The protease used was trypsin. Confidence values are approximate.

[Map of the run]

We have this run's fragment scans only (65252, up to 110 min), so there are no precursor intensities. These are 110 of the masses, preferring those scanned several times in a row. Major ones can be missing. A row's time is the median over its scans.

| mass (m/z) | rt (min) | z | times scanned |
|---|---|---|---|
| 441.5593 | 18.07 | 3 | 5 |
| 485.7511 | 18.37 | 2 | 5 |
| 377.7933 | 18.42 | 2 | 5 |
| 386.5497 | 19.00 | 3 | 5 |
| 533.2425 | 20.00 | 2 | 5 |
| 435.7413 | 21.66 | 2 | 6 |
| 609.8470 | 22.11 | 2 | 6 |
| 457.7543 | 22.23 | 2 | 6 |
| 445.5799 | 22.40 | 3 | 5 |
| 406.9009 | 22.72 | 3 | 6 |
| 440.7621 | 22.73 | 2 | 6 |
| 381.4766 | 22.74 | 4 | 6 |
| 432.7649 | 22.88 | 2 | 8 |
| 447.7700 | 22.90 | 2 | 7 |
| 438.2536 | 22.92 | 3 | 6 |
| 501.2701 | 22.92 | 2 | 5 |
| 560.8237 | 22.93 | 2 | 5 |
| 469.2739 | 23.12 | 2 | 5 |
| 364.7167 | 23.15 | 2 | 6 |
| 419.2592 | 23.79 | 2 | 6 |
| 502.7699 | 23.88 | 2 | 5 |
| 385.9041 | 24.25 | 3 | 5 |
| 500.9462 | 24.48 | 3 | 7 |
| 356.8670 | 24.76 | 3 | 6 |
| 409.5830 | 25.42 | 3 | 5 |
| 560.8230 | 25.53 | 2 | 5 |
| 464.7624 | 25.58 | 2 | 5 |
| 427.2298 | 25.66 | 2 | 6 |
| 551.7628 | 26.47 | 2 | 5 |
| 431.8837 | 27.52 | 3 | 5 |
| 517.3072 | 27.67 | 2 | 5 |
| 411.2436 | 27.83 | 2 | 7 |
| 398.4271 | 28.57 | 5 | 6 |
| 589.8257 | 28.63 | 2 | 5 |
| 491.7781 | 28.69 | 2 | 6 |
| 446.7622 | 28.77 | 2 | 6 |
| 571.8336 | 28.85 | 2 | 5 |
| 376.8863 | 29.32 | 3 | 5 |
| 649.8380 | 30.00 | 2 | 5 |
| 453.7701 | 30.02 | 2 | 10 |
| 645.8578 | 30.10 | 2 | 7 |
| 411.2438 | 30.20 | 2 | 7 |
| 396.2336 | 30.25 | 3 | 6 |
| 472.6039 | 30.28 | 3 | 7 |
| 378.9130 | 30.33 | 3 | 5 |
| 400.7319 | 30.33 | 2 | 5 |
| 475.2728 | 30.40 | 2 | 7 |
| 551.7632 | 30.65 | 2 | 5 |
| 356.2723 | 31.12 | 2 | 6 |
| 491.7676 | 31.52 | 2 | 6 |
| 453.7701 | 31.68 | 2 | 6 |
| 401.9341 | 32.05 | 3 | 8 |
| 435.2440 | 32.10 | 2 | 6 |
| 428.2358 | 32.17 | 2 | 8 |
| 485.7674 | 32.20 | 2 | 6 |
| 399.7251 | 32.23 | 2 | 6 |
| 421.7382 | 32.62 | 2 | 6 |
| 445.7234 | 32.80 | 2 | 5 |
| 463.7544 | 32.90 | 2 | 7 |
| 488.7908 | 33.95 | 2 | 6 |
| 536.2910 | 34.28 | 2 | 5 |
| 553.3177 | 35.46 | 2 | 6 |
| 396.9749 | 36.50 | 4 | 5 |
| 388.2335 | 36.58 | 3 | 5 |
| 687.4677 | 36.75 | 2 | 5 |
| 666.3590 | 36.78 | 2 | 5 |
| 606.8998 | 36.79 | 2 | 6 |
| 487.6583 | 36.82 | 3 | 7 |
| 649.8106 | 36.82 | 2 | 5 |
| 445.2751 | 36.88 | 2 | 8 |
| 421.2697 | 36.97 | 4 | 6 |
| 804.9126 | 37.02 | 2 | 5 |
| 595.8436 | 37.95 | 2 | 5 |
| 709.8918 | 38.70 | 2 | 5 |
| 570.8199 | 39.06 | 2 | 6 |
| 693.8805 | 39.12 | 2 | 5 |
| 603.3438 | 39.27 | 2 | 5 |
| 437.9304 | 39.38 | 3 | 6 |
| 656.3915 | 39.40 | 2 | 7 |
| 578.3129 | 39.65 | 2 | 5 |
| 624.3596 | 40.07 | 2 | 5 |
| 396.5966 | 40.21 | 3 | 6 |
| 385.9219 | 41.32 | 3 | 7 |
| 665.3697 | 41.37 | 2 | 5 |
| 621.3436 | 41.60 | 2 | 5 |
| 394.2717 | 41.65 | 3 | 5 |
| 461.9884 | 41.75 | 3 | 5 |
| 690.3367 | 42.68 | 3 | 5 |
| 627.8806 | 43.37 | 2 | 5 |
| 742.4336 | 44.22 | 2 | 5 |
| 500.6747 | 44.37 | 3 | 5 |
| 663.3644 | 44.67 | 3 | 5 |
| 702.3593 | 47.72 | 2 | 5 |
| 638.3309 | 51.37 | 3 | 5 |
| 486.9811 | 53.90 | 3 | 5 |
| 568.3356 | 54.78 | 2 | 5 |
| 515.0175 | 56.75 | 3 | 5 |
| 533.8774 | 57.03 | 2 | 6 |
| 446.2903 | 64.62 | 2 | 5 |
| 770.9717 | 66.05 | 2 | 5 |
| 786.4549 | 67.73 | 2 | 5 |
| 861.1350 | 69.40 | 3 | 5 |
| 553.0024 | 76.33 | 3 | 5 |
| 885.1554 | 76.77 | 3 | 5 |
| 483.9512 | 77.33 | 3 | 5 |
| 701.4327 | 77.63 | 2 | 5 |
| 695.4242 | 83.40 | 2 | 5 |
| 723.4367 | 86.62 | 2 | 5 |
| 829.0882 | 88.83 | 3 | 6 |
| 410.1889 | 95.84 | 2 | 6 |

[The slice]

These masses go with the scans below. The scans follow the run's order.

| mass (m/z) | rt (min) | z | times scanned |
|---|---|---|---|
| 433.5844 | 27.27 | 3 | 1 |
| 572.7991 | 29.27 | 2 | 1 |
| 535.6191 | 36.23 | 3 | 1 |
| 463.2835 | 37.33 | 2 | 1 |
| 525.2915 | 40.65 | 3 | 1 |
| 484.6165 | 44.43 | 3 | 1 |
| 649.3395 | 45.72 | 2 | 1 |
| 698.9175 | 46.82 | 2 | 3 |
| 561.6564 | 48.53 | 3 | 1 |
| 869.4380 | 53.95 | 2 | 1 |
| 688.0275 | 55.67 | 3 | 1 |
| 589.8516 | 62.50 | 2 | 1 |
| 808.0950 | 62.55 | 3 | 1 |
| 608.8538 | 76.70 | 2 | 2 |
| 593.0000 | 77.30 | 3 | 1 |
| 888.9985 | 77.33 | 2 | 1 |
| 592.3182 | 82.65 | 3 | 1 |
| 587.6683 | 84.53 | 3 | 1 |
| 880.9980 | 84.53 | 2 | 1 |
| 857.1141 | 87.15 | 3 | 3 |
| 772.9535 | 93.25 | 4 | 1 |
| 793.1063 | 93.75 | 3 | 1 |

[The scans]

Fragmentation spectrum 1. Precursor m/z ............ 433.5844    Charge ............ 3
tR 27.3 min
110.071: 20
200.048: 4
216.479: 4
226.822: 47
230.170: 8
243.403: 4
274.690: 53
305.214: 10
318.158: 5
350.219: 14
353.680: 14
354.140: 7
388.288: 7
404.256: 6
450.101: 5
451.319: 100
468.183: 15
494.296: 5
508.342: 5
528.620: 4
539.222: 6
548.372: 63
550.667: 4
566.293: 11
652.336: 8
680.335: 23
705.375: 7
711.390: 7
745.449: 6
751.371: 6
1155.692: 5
Assigned peaks:
ion	m/z
y1	451.319
y2	548.372
y2^2+	274.690
b6	680.335
Imm-H	110.071
internal HTDN	468.183
b3	350.219
b5	566.293
tag ion	305.214
a6	652.336
internal HTD	354.140
b7	751.371
Best candidate: VIHTDNAPK(tmtpro) - 99%

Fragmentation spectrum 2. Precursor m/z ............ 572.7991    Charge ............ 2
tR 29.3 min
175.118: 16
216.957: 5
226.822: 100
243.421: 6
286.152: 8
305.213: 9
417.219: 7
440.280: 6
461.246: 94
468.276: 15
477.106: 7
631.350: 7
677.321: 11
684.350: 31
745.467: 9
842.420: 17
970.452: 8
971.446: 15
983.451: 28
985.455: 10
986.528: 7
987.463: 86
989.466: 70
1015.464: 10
Assigned peaks:
ion	m/z
y5	461.246
b3	684.350
b5	842.420
y1	175.118
b1	468.276
y7	677.321
tag ion	305.213
y3-NH3	286.152
a1	440.280
Best candidate: (tmtpro)-YTDTGAGR - 90%

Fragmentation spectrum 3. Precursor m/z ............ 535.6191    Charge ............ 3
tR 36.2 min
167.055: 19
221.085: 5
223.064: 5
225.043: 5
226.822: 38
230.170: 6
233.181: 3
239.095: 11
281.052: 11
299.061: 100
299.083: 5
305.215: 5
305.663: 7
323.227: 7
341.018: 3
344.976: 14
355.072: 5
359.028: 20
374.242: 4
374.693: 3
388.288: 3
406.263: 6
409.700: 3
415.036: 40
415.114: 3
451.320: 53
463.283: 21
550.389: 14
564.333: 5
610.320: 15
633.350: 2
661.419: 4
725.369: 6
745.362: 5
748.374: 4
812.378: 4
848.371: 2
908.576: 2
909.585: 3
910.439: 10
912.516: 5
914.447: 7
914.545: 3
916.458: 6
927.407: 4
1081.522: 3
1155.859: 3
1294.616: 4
Assigned peaks:
ion	m/z
y1	451.320
b2	463.283
b3	610.320
y2	550.389
b1	406.263
tag ion	305.215
y3-NH3	661.419
b6	927.407
b5	812.378
b4-CH4SO	633.350
Best candidate: (tmtpro)-TGM(ox)SDDQVK(tmtpro) - 99%

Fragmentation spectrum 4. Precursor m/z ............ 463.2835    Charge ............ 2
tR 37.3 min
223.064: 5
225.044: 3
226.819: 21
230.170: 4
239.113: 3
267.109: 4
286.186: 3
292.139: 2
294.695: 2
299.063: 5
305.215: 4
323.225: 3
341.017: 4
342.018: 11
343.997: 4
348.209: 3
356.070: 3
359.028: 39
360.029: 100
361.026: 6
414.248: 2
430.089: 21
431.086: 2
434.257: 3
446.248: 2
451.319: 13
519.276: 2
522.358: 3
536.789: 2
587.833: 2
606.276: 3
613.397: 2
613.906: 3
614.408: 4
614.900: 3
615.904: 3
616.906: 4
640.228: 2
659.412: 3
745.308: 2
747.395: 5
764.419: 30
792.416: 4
Assigned peaks: -
Best candidate: none found

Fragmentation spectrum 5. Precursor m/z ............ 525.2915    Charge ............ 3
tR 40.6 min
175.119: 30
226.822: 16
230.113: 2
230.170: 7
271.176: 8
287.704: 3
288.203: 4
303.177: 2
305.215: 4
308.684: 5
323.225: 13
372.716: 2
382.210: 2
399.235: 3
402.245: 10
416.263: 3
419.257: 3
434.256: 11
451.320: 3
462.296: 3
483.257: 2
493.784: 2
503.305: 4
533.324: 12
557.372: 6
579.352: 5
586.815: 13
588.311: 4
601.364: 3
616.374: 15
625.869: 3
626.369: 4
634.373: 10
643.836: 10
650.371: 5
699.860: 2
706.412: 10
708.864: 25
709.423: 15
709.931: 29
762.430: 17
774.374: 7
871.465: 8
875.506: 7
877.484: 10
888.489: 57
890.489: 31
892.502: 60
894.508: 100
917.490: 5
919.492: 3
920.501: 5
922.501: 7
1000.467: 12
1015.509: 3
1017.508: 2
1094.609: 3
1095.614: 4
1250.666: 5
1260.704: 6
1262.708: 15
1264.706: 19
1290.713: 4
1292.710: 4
Assigned peaks:
ion	m/z
y1	175.119
b8^2+	586.815
y9	1000.467
y3	402.245
b9^2+	643.836
y2-NH3	271.176
y7	774.374
b2-NH3	557.372
tag ion	305.215
y5	588.311
y2	288.203
b2^2+	287.704
b6^2+	493.784
Best candidate: (tmtpro)-IRPEGEADNLR - 99%

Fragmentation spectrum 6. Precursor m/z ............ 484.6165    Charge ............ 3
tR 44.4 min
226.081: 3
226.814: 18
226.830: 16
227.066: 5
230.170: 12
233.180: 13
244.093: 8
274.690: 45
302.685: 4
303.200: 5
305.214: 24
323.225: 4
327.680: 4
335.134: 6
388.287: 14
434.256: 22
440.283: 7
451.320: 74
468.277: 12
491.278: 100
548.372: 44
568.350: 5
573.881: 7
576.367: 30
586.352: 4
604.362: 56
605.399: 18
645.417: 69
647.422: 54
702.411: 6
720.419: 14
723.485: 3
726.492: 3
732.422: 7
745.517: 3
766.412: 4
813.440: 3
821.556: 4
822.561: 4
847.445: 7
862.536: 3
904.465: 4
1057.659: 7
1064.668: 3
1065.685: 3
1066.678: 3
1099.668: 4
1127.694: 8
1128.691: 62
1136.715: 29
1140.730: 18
Assigned peaks:
ion	m/z
b2	491.278
y1	451.320
b3	604.362
y2^2+	274.690
y2	548.372
a3	576.367
tag ion	305.214
b1	434.256
y3	605.399
y4	720.419
internal QD	244.093
b5	847.445
b4	732.422
y4-H2O	702.411
y3^2+	303.200
b3-H2O	586.352
b6	904.465
Best candidate: (tmtpro)-EGLQDGPK(tmtpro) - 99%

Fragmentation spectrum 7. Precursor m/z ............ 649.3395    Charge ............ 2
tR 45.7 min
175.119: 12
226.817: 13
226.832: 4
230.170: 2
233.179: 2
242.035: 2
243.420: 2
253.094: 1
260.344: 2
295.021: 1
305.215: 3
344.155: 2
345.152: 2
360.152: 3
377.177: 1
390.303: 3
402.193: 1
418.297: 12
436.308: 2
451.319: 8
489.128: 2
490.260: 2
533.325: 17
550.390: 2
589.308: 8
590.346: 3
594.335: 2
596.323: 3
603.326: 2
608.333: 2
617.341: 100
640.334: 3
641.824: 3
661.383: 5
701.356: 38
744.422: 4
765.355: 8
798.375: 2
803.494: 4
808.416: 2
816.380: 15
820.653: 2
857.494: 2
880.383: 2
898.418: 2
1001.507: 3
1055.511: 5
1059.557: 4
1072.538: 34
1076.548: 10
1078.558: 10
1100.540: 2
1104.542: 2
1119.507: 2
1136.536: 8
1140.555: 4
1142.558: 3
Assigned peaks:
ion	m/z
parent-CH4SO^2+	617.341
y7-CH4SO	701.356
b2	533.325
y8-CH4SO	816.380
b1	418.297
y1	175.119
y7	765.355
b4	661.383
b5-CH4SO	744.422
b8-CH4SO	1059.557
y3-NH3	360.152
b3	590.346
a1	390.303
tag ion	305.215
parent-H2O^2+	640.334
b5	808.416
y4	490.260
y8	880.383
y3	377.177
Best candidate: (tmtpro)-LN(deam)GAM(ox)ISDR - 99%

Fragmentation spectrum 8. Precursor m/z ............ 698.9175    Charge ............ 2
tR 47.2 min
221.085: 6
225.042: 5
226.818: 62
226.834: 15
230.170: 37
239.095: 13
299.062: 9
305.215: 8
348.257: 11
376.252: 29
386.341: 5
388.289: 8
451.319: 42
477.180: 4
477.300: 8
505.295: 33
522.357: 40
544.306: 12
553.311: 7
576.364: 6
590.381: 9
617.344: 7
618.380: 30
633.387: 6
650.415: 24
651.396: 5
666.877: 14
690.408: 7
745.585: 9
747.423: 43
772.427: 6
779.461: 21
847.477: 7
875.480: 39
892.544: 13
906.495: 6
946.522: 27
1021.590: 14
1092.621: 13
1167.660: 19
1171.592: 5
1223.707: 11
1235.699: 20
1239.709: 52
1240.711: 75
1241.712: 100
Assigned peaks:
ion	m/z
b4	747.423
y1	451.319
y2	522.357
b5	875.480
b2	505.295
b3	618.380
b1	376.252
b6	946.522
y3	650.415
y4	779.461
y6	1021.590
y5	892.544
a1	348.257
a3	590.381
a2	477.300
tag ion	305.215
parent-NH3^2+	690.408
y3-NH3	633.387
Best candidate: (tmtpro)-AELEQAK(tmtpro) - 99%

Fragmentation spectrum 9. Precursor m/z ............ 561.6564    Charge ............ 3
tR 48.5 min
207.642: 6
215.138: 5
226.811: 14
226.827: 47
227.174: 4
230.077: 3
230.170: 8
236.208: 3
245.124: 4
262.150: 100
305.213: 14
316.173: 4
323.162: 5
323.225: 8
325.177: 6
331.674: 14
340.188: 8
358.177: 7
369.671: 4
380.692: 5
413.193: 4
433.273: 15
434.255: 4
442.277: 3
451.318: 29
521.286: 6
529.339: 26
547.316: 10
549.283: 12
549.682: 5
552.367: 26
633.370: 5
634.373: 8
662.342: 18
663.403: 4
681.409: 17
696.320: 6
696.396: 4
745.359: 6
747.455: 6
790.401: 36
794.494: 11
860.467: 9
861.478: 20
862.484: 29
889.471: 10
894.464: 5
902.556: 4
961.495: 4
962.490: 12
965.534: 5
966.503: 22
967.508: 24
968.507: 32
Assigned peaks:
ion	m/z
b4	790.401
y1	451.318
y2	552.367
a5	861.478
b3	662.342
y3	681.409
b1	433.273
tag ion	305.213
y4	794.494
b2	547.316
b5	889.471
y3-H2O	663.403
Best candidate: (tmtpro)-QNDQVLETK(tmtpro) - 99%

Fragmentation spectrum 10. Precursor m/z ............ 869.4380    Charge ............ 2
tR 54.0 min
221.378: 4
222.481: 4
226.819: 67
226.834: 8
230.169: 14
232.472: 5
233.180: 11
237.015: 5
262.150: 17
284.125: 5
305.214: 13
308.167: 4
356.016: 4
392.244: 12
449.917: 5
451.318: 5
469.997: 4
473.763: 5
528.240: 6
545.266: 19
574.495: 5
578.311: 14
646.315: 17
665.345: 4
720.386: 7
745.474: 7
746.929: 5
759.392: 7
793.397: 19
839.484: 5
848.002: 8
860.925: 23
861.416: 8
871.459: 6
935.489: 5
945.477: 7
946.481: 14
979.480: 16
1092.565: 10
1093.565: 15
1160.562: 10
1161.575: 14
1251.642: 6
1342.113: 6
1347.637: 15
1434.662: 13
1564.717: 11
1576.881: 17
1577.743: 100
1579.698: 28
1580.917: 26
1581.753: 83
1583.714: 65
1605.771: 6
Assigned peaks:
ion	m/z
parent-NH3^2+	860.925
b5	793.397
y5	545.266
y6	646.315
y2	262.150
b6	979.480
b3	578.311
y10 13C	1161.575
tag ion	305.214
b1	392.244
y10	1160.562
b7	1092.565
y7	759.392
y8	945.477
y5-NH3	528.240
internal GPE	284.125
b4	665.345
Best candidate: (tmtpro)-SGESQWITGPESR - 99%

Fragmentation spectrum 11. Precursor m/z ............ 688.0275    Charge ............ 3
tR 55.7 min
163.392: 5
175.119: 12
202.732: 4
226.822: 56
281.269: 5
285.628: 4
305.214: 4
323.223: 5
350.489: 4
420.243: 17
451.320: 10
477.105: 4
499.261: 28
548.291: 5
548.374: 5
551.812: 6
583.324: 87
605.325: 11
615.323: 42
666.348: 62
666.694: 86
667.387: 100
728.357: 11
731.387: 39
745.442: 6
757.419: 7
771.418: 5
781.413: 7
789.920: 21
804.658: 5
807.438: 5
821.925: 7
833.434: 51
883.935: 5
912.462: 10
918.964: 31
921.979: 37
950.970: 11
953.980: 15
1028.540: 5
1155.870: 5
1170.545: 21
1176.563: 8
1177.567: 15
Assigned peaks:
ion	m/z
y6-CH4SO	667.387
y10-CH4SO^2+	583.324
parent-CH4SO^3+	666.694
b9^2+	666.348
b5	833.434
y10^2+	615.323
y6	731.387
internal DLRN	499.261
y14-CH4SO^2+	789.920
b1	420.243
y1	175.119
b3	605.325
y14^2+	821.925
b7^2+	551.812
b11^2+	771.418
b2	548.291
tag ion	305.214
Best candidate: (tmtpro)-DQGIDLRNDPLAM(ox)QR - 99%

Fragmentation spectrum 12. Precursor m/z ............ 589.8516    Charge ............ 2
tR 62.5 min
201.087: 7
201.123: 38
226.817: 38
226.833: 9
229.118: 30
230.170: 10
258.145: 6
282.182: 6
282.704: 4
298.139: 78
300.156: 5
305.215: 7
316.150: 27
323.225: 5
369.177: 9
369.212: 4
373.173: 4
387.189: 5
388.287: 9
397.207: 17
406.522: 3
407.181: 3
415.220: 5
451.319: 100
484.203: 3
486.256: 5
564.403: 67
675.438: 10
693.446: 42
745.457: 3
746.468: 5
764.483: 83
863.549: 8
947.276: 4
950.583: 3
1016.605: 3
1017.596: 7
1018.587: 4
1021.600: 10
Assigned peaks:
ion	m/z
y1	451.319
y4	764.483
b3-H2O	298.139
y2	564.403
y3	693.446
a2	201.123
b2	229.118
b3	316.150
b4-H2O	397.207
y3-H2O	675.438
y5	863.549
tag ion	305.215
internal AE	201.087
internal SVA	258.145
y4-H2O	746.468
internal VAE	300.156
internal SVAE	387.189
b5	486.256
b4	415.220
y6	950.583
Best candidate: DLSVAELK(tmtpro) - 99%

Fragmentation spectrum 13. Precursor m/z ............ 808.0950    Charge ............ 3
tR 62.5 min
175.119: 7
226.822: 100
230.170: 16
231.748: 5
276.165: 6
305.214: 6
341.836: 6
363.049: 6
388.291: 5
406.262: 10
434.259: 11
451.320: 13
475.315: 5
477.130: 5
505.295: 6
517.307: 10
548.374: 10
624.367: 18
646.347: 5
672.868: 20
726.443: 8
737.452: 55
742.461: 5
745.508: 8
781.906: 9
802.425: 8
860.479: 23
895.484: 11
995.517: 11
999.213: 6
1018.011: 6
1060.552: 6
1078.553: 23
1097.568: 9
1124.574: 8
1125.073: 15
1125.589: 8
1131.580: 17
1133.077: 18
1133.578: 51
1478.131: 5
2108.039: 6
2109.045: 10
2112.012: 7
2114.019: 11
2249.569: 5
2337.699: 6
Assigned peaks:
ion	m/z
y7	860.479
y8	1078.553
b6^2+	672.868
b13^2+ 13C	1125.073
b1	434.259
y4	517.307
a1	406.262
b7^2+	781.906
parent-NH3^3+	802.425
b13^2+	1124.574
y1	175.119
b2	505.295
y8-H2O	1060.552
tag ion	305.214
y2	276.165
y5	646.347
Best candidate: (tmtpro)-EAEYK(tmtpro)DW(diox)TIEQITR - 90%

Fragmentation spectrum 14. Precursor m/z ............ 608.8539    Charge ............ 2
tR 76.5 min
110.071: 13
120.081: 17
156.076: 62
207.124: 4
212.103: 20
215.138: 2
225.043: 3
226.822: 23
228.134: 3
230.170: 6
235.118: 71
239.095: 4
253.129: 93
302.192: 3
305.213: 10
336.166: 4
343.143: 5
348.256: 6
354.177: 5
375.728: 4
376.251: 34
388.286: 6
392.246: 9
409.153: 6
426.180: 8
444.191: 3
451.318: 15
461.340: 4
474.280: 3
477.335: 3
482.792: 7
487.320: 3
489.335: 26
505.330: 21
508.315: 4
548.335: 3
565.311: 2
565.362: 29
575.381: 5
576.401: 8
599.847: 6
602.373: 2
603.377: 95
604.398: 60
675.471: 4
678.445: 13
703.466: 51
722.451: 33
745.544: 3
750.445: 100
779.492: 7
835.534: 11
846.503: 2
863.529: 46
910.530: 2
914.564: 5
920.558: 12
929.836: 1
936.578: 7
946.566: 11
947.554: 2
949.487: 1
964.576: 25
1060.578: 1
Assigned peaks:
ion	m/z
b4	750.445
b3	603.377
y2	253.129
y2-H2O	235.118
y1	156.076
b5	863.529
b1	376.251
a4	722.451
b2	489.335
b6	964.576
Imm-F	120.081
Imm-H	110.071
a5	835.534
b6-H2O	946.566
tag ion	305.213
a6	936.578
parent-H2O^2+	599.847
a1	348.256
y3	354.177
a3	575.381
y3-H2O	336.166
a2	461.340
internal LN	228.134
internal LT	215.138
b5-NH3	846.503
b6-NH3	947.554
Best candidate: (tmtpro)-ALNFLTPH - 99%

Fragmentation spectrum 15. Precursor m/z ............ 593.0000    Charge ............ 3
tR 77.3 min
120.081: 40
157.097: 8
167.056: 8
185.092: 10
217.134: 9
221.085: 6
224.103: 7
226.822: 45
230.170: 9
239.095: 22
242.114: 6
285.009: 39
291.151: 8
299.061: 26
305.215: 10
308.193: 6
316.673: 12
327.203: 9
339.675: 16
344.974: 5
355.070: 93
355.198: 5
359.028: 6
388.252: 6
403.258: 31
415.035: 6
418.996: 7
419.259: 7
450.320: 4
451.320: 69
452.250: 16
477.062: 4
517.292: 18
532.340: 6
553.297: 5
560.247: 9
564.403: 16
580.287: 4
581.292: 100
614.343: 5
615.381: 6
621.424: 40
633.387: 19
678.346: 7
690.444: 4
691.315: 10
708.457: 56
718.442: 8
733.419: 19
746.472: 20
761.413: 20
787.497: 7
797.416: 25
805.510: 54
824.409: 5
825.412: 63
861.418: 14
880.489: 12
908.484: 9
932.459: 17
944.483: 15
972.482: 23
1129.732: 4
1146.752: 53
Assigned peaks:
ion	m/z
b2	581.292
y1	451.320
b4	825.412
y4	708.457
y5	805.510
Imm-F	120.081
y3	621.424
y5^2+	403.258
a4	797.416
b5	972.482
b4-CH4SO	761.413
b2-CH4SO	517.292
b1	452.250
y2	564.403
a5	944.483
internal PS	185.092
tag ion	305.215
b5-CH4SO	908.484
internal PS-CO	157.097
y5-H2O	787.497
internal PSG-H2O	224.103
b3	678.346
internal PSG	242.114
b3-CH4SO	614.343
internal PSGL	355.198
a2	553.297
y4-H2O	690.444
Best candidate: (tmtpro)-M(ox)EPFFPSGLK(tmtpro) - 99%

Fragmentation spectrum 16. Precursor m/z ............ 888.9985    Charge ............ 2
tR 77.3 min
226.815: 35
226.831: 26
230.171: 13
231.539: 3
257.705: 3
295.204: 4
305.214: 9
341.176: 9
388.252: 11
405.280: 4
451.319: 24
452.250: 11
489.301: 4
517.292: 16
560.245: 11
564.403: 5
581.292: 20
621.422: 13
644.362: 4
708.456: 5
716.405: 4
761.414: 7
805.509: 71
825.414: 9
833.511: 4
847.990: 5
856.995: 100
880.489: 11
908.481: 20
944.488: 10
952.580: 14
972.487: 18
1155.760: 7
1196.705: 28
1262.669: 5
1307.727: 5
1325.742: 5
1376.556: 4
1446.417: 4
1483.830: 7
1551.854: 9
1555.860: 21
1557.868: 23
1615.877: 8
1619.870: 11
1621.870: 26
Same neutral mass as scan 15, in a different charge state and at about the same time. The peaks in common include scan 15's b2, b4, b5, y1, y2, y3, y4 and y5.
Assigned peaks:
ion	m/z
parent-CH4SO^2+	856.995
y5	805.509
y8	1196.705
y1	451.319
b5-CH4SO	908.481
b2	581.292
b5	972.487
b2-CH4SO	517.292
y6	952.580
y3	621.422
b1	452.250
parent-NH3^2+	880.489
a5	944.488
b4	825.414
tag ion	305.214
b4-CH4SO	761.414
y2	564.403
b9-CH4SO	1262.669
y9-H2O	1307.727
y4	708.456
y9	1325.742
Best candidate: (tmtpro)-M(ox)EPFFPSGLK(tmtpro) - 99%

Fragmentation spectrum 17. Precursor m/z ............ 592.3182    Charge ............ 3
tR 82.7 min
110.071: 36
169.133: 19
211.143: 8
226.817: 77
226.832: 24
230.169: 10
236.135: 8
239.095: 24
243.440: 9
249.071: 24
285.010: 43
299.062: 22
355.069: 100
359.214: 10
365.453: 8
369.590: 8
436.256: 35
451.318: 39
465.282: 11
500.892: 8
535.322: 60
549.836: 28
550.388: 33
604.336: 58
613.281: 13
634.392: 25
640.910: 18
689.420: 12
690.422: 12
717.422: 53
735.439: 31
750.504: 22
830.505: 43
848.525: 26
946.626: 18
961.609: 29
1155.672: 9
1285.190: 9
Assigned peaks:
ion	m/z
b2	535.322
b4-H2O	717.422
b5-H2O	830.505
Imm-H	110.071
b1	436.256
b4	735.439
b6	961.609
b7^2+	549.836
b5	848.525
b3	634.392
y2	249.071
y6-CH4SO	613.281
b10^2+	690.422
internal TLIH	465.282
Best candidate: (tmtpro)-MVVTLIHPIAM(ox)DD - 98%

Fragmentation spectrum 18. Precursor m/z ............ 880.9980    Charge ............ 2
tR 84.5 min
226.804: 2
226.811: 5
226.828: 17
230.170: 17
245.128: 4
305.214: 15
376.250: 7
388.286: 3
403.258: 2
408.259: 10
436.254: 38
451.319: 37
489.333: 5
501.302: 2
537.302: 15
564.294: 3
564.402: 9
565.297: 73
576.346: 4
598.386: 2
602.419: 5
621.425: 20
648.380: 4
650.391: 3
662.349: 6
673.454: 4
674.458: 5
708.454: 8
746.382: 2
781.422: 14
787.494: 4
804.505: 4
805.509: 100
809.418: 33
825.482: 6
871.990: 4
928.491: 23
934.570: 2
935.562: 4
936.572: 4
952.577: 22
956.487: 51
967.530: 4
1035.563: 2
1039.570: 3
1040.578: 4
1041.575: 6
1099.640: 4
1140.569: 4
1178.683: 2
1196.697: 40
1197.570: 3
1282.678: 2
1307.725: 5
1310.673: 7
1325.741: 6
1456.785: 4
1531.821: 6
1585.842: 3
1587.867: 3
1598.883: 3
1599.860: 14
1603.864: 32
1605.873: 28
Compared with scan 15, the neutral mass is about 16.00 Da lighter. Recurring here: that scan's y1, y2, y3, y4, y5 and y5^2+. Moved by the same mass: that scan's b1 to 436.254, b2 to 565.297, b3 to 662.349, b4 to 809.418, b5 to 956.487.
Assigned peaks:
ion	m/z
y5	805.509
b2	565.297
b5	956.487
y8	1196.697
b1	436.254
y1	451.319
b4	809.418
a5	928.491
y6	952.577
y3	621.425
a2	537.302
tag ion	305.214
a4	781.422
a1	408.259
y2	564.402
y4	708.454
b9	1310.673
y9	1325.741
b3	662.349
y9-H2O	1307.725
b7	1140.569
parent-H2O^2+	871.990
internal PF	245.128
y7	1099.640
y5-H2O	787.494
y5^2+	403.258
y6-H2O	934.570
y8-H2O	1178.683
a9	1282.678
Best candidate: (tmtpro)-MEPFFPSGLK(tmtpro) - 99%

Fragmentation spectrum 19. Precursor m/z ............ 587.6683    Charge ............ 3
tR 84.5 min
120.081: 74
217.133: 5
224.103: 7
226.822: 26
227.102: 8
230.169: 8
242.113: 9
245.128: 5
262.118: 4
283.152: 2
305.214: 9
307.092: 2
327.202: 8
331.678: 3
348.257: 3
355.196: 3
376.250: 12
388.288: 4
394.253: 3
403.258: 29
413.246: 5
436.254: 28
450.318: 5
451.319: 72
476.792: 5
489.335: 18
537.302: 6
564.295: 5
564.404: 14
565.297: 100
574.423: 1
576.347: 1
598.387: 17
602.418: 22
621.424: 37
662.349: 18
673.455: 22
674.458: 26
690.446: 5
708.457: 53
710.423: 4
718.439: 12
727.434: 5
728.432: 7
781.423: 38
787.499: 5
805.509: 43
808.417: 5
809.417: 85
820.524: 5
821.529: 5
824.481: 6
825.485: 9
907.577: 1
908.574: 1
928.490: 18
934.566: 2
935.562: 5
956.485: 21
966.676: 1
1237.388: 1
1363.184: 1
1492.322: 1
The same neutral mass as scan 18, in a different charge state and at about the same time. Recurring here: that scan's b4, b5, y1, y2, y3, y4, y5 and y5^2+.
Assigned peaks:
ion	m/z
b2	565.297
b4	809.417
Imm-F	120.081
y1	451.319
y4	708.457
y5	805.509
a4	781.423
y3	621.424
y5^2+	403.258
b1	436.254
b5	956.485
a5	928.490
b3	662.349
y2	564.404
internal PSG	242.113
tag ion	305.214
internal EP	227.102
internal PSG-H2O	224.103
a2	537.302
y4-H2O	690.446
internal PF-CO	217.133
y5-H2O	787.499
internal PF	245.128
y6^2+	476.792
internal PSGL	355.196
y5-H2O^2+	394.253
y6-H2O	934.566
Best candidate: (tmtpro)-MEPFFPSGLK(tmtpro) - 99%

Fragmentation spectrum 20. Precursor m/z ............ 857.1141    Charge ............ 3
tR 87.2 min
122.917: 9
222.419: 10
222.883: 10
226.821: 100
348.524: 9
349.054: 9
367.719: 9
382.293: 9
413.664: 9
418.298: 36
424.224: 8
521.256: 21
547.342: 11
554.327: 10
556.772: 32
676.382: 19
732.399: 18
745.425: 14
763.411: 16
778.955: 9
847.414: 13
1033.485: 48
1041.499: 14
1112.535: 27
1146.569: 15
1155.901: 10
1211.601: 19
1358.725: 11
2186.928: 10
Assigned peaks:
ion	m/z
y10	1033.485
b7	1112.535
b8	1211.601
b3	676.382
y7	732.399
b4	763.411
y11	1146.569
b6	1041.499
y8	847.414
y13	1358.725
b2	547.342
Best candidate: (tmtpro)-EIESYDAVLVLGEDVTQTGAR - 98%

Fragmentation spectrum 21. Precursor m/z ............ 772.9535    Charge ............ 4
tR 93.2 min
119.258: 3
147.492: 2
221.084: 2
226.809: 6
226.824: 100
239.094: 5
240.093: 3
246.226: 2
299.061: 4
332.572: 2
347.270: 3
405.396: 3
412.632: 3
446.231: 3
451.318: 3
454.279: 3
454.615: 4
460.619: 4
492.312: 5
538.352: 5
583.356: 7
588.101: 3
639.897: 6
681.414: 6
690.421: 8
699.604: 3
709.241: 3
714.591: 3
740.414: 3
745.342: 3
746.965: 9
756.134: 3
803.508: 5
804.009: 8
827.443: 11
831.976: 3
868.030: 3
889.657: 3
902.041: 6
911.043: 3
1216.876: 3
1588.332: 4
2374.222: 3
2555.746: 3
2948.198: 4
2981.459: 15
Assigned peaks:
ion	m/z
y5	827.443
b8^2+	746.965
b7^2+	690.421
b9^2+ 13C	804.009
b5^2+	583.356
b7-H2O^2+	681.414
b6^2+	639.897
b11-H2O^2+	902.041
b9^2+	803.508
y2	538.352
y4	740.414
b11^2+	911.043
y1	451.318
Best candidate: (tmtpro)-GEK(tmtpro)EIITLIQSIQSISSDSK(tmtpro) - 99%

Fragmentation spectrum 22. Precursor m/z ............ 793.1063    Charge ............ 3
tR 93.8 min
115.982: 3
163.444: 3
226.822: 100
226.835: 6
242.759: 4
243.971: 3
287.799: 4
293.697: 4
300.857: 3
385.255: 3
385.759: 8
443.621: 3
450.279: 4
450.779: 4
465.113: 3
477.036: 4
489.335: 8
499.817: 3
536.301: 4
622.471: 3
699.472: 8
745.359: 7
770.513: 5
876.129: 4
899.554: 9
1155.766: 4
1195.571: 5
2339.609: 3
Assigned peaks:
ion	m/z
b6	899.554
b2	489.335
b4	699.472
b5	770.513
y11	1195.571
Best candidate: (tmtpro)-LAPLAEVLASGETNLFNSAR - 90%

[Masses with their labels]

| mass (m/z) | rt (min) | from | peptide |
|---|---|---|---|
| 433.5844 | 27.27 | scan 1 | VIHTDNAPK(tmtpro) |
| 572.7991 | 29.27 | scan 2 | (tmtpro)-YTDTGAGR |
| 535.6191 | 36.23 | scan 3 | (tmtpro)-TGM(ox)SDDQVK(tmtpro) |
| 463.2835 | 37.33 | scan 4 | not assigned |
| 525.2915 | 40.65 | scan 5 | (tmtpro)-IRPEGEADNLR |
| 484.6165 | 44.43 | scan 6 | (tmtpro)-EGLQDGPK(tmtpro) |
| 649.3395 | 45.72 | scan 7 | (tmtpro)-LN(deam)GAM(ox)ISDR |
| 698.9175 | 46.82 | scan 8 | (tmtpro)-AELEQAK(tmtpro) |
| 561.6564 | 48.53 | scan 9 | (tmtpro)-QNDQVLETK(tmtpro) |
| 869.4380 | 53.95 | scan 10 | (tmtpro)-SGESQWITGPESR |
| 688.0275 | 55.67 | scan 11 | (tmtpro)-DQGIDLRNDPLAM(ox)QR |
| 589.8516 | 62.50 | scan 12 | DLSVAELK(tmtpro) |
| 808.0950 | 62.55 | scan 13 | (tmtpro)-EAEYK(tmtpro)DW(diox)TIEQITR |
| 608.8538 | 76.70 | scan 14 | (tmtpro)-ALNFLTPH |
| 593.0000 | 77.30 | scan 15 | (tmtpro)-M(ox)EPFFPSGLK(tmtpro) |
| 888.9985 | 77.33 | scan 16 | (tmtpro)-M(ox)EPFFPSGLK(tmtpro) |
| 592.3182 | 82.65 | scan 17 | (tmtpro)-MVVTLIHPIAM(ox)DD |
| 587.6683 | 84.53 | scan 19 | (tmtpro)-MEPFFPSGLK(tmtpro) |
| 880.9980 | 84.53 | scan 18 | (tmtpro)-MEPFFPSGLK(tmtpro) |
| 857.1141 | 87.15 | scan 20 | (tmtpro)-EIESYDAVLVLGEDVTQTGAR |
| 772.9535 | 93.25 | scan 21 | (tmtpro)-GEK(tmtpro)EIITLIQSIQSISSDSK(tmtpro) |
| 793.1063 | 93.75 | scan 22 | (tmtpro)-LAPLAEVLASGETNLFNSAR |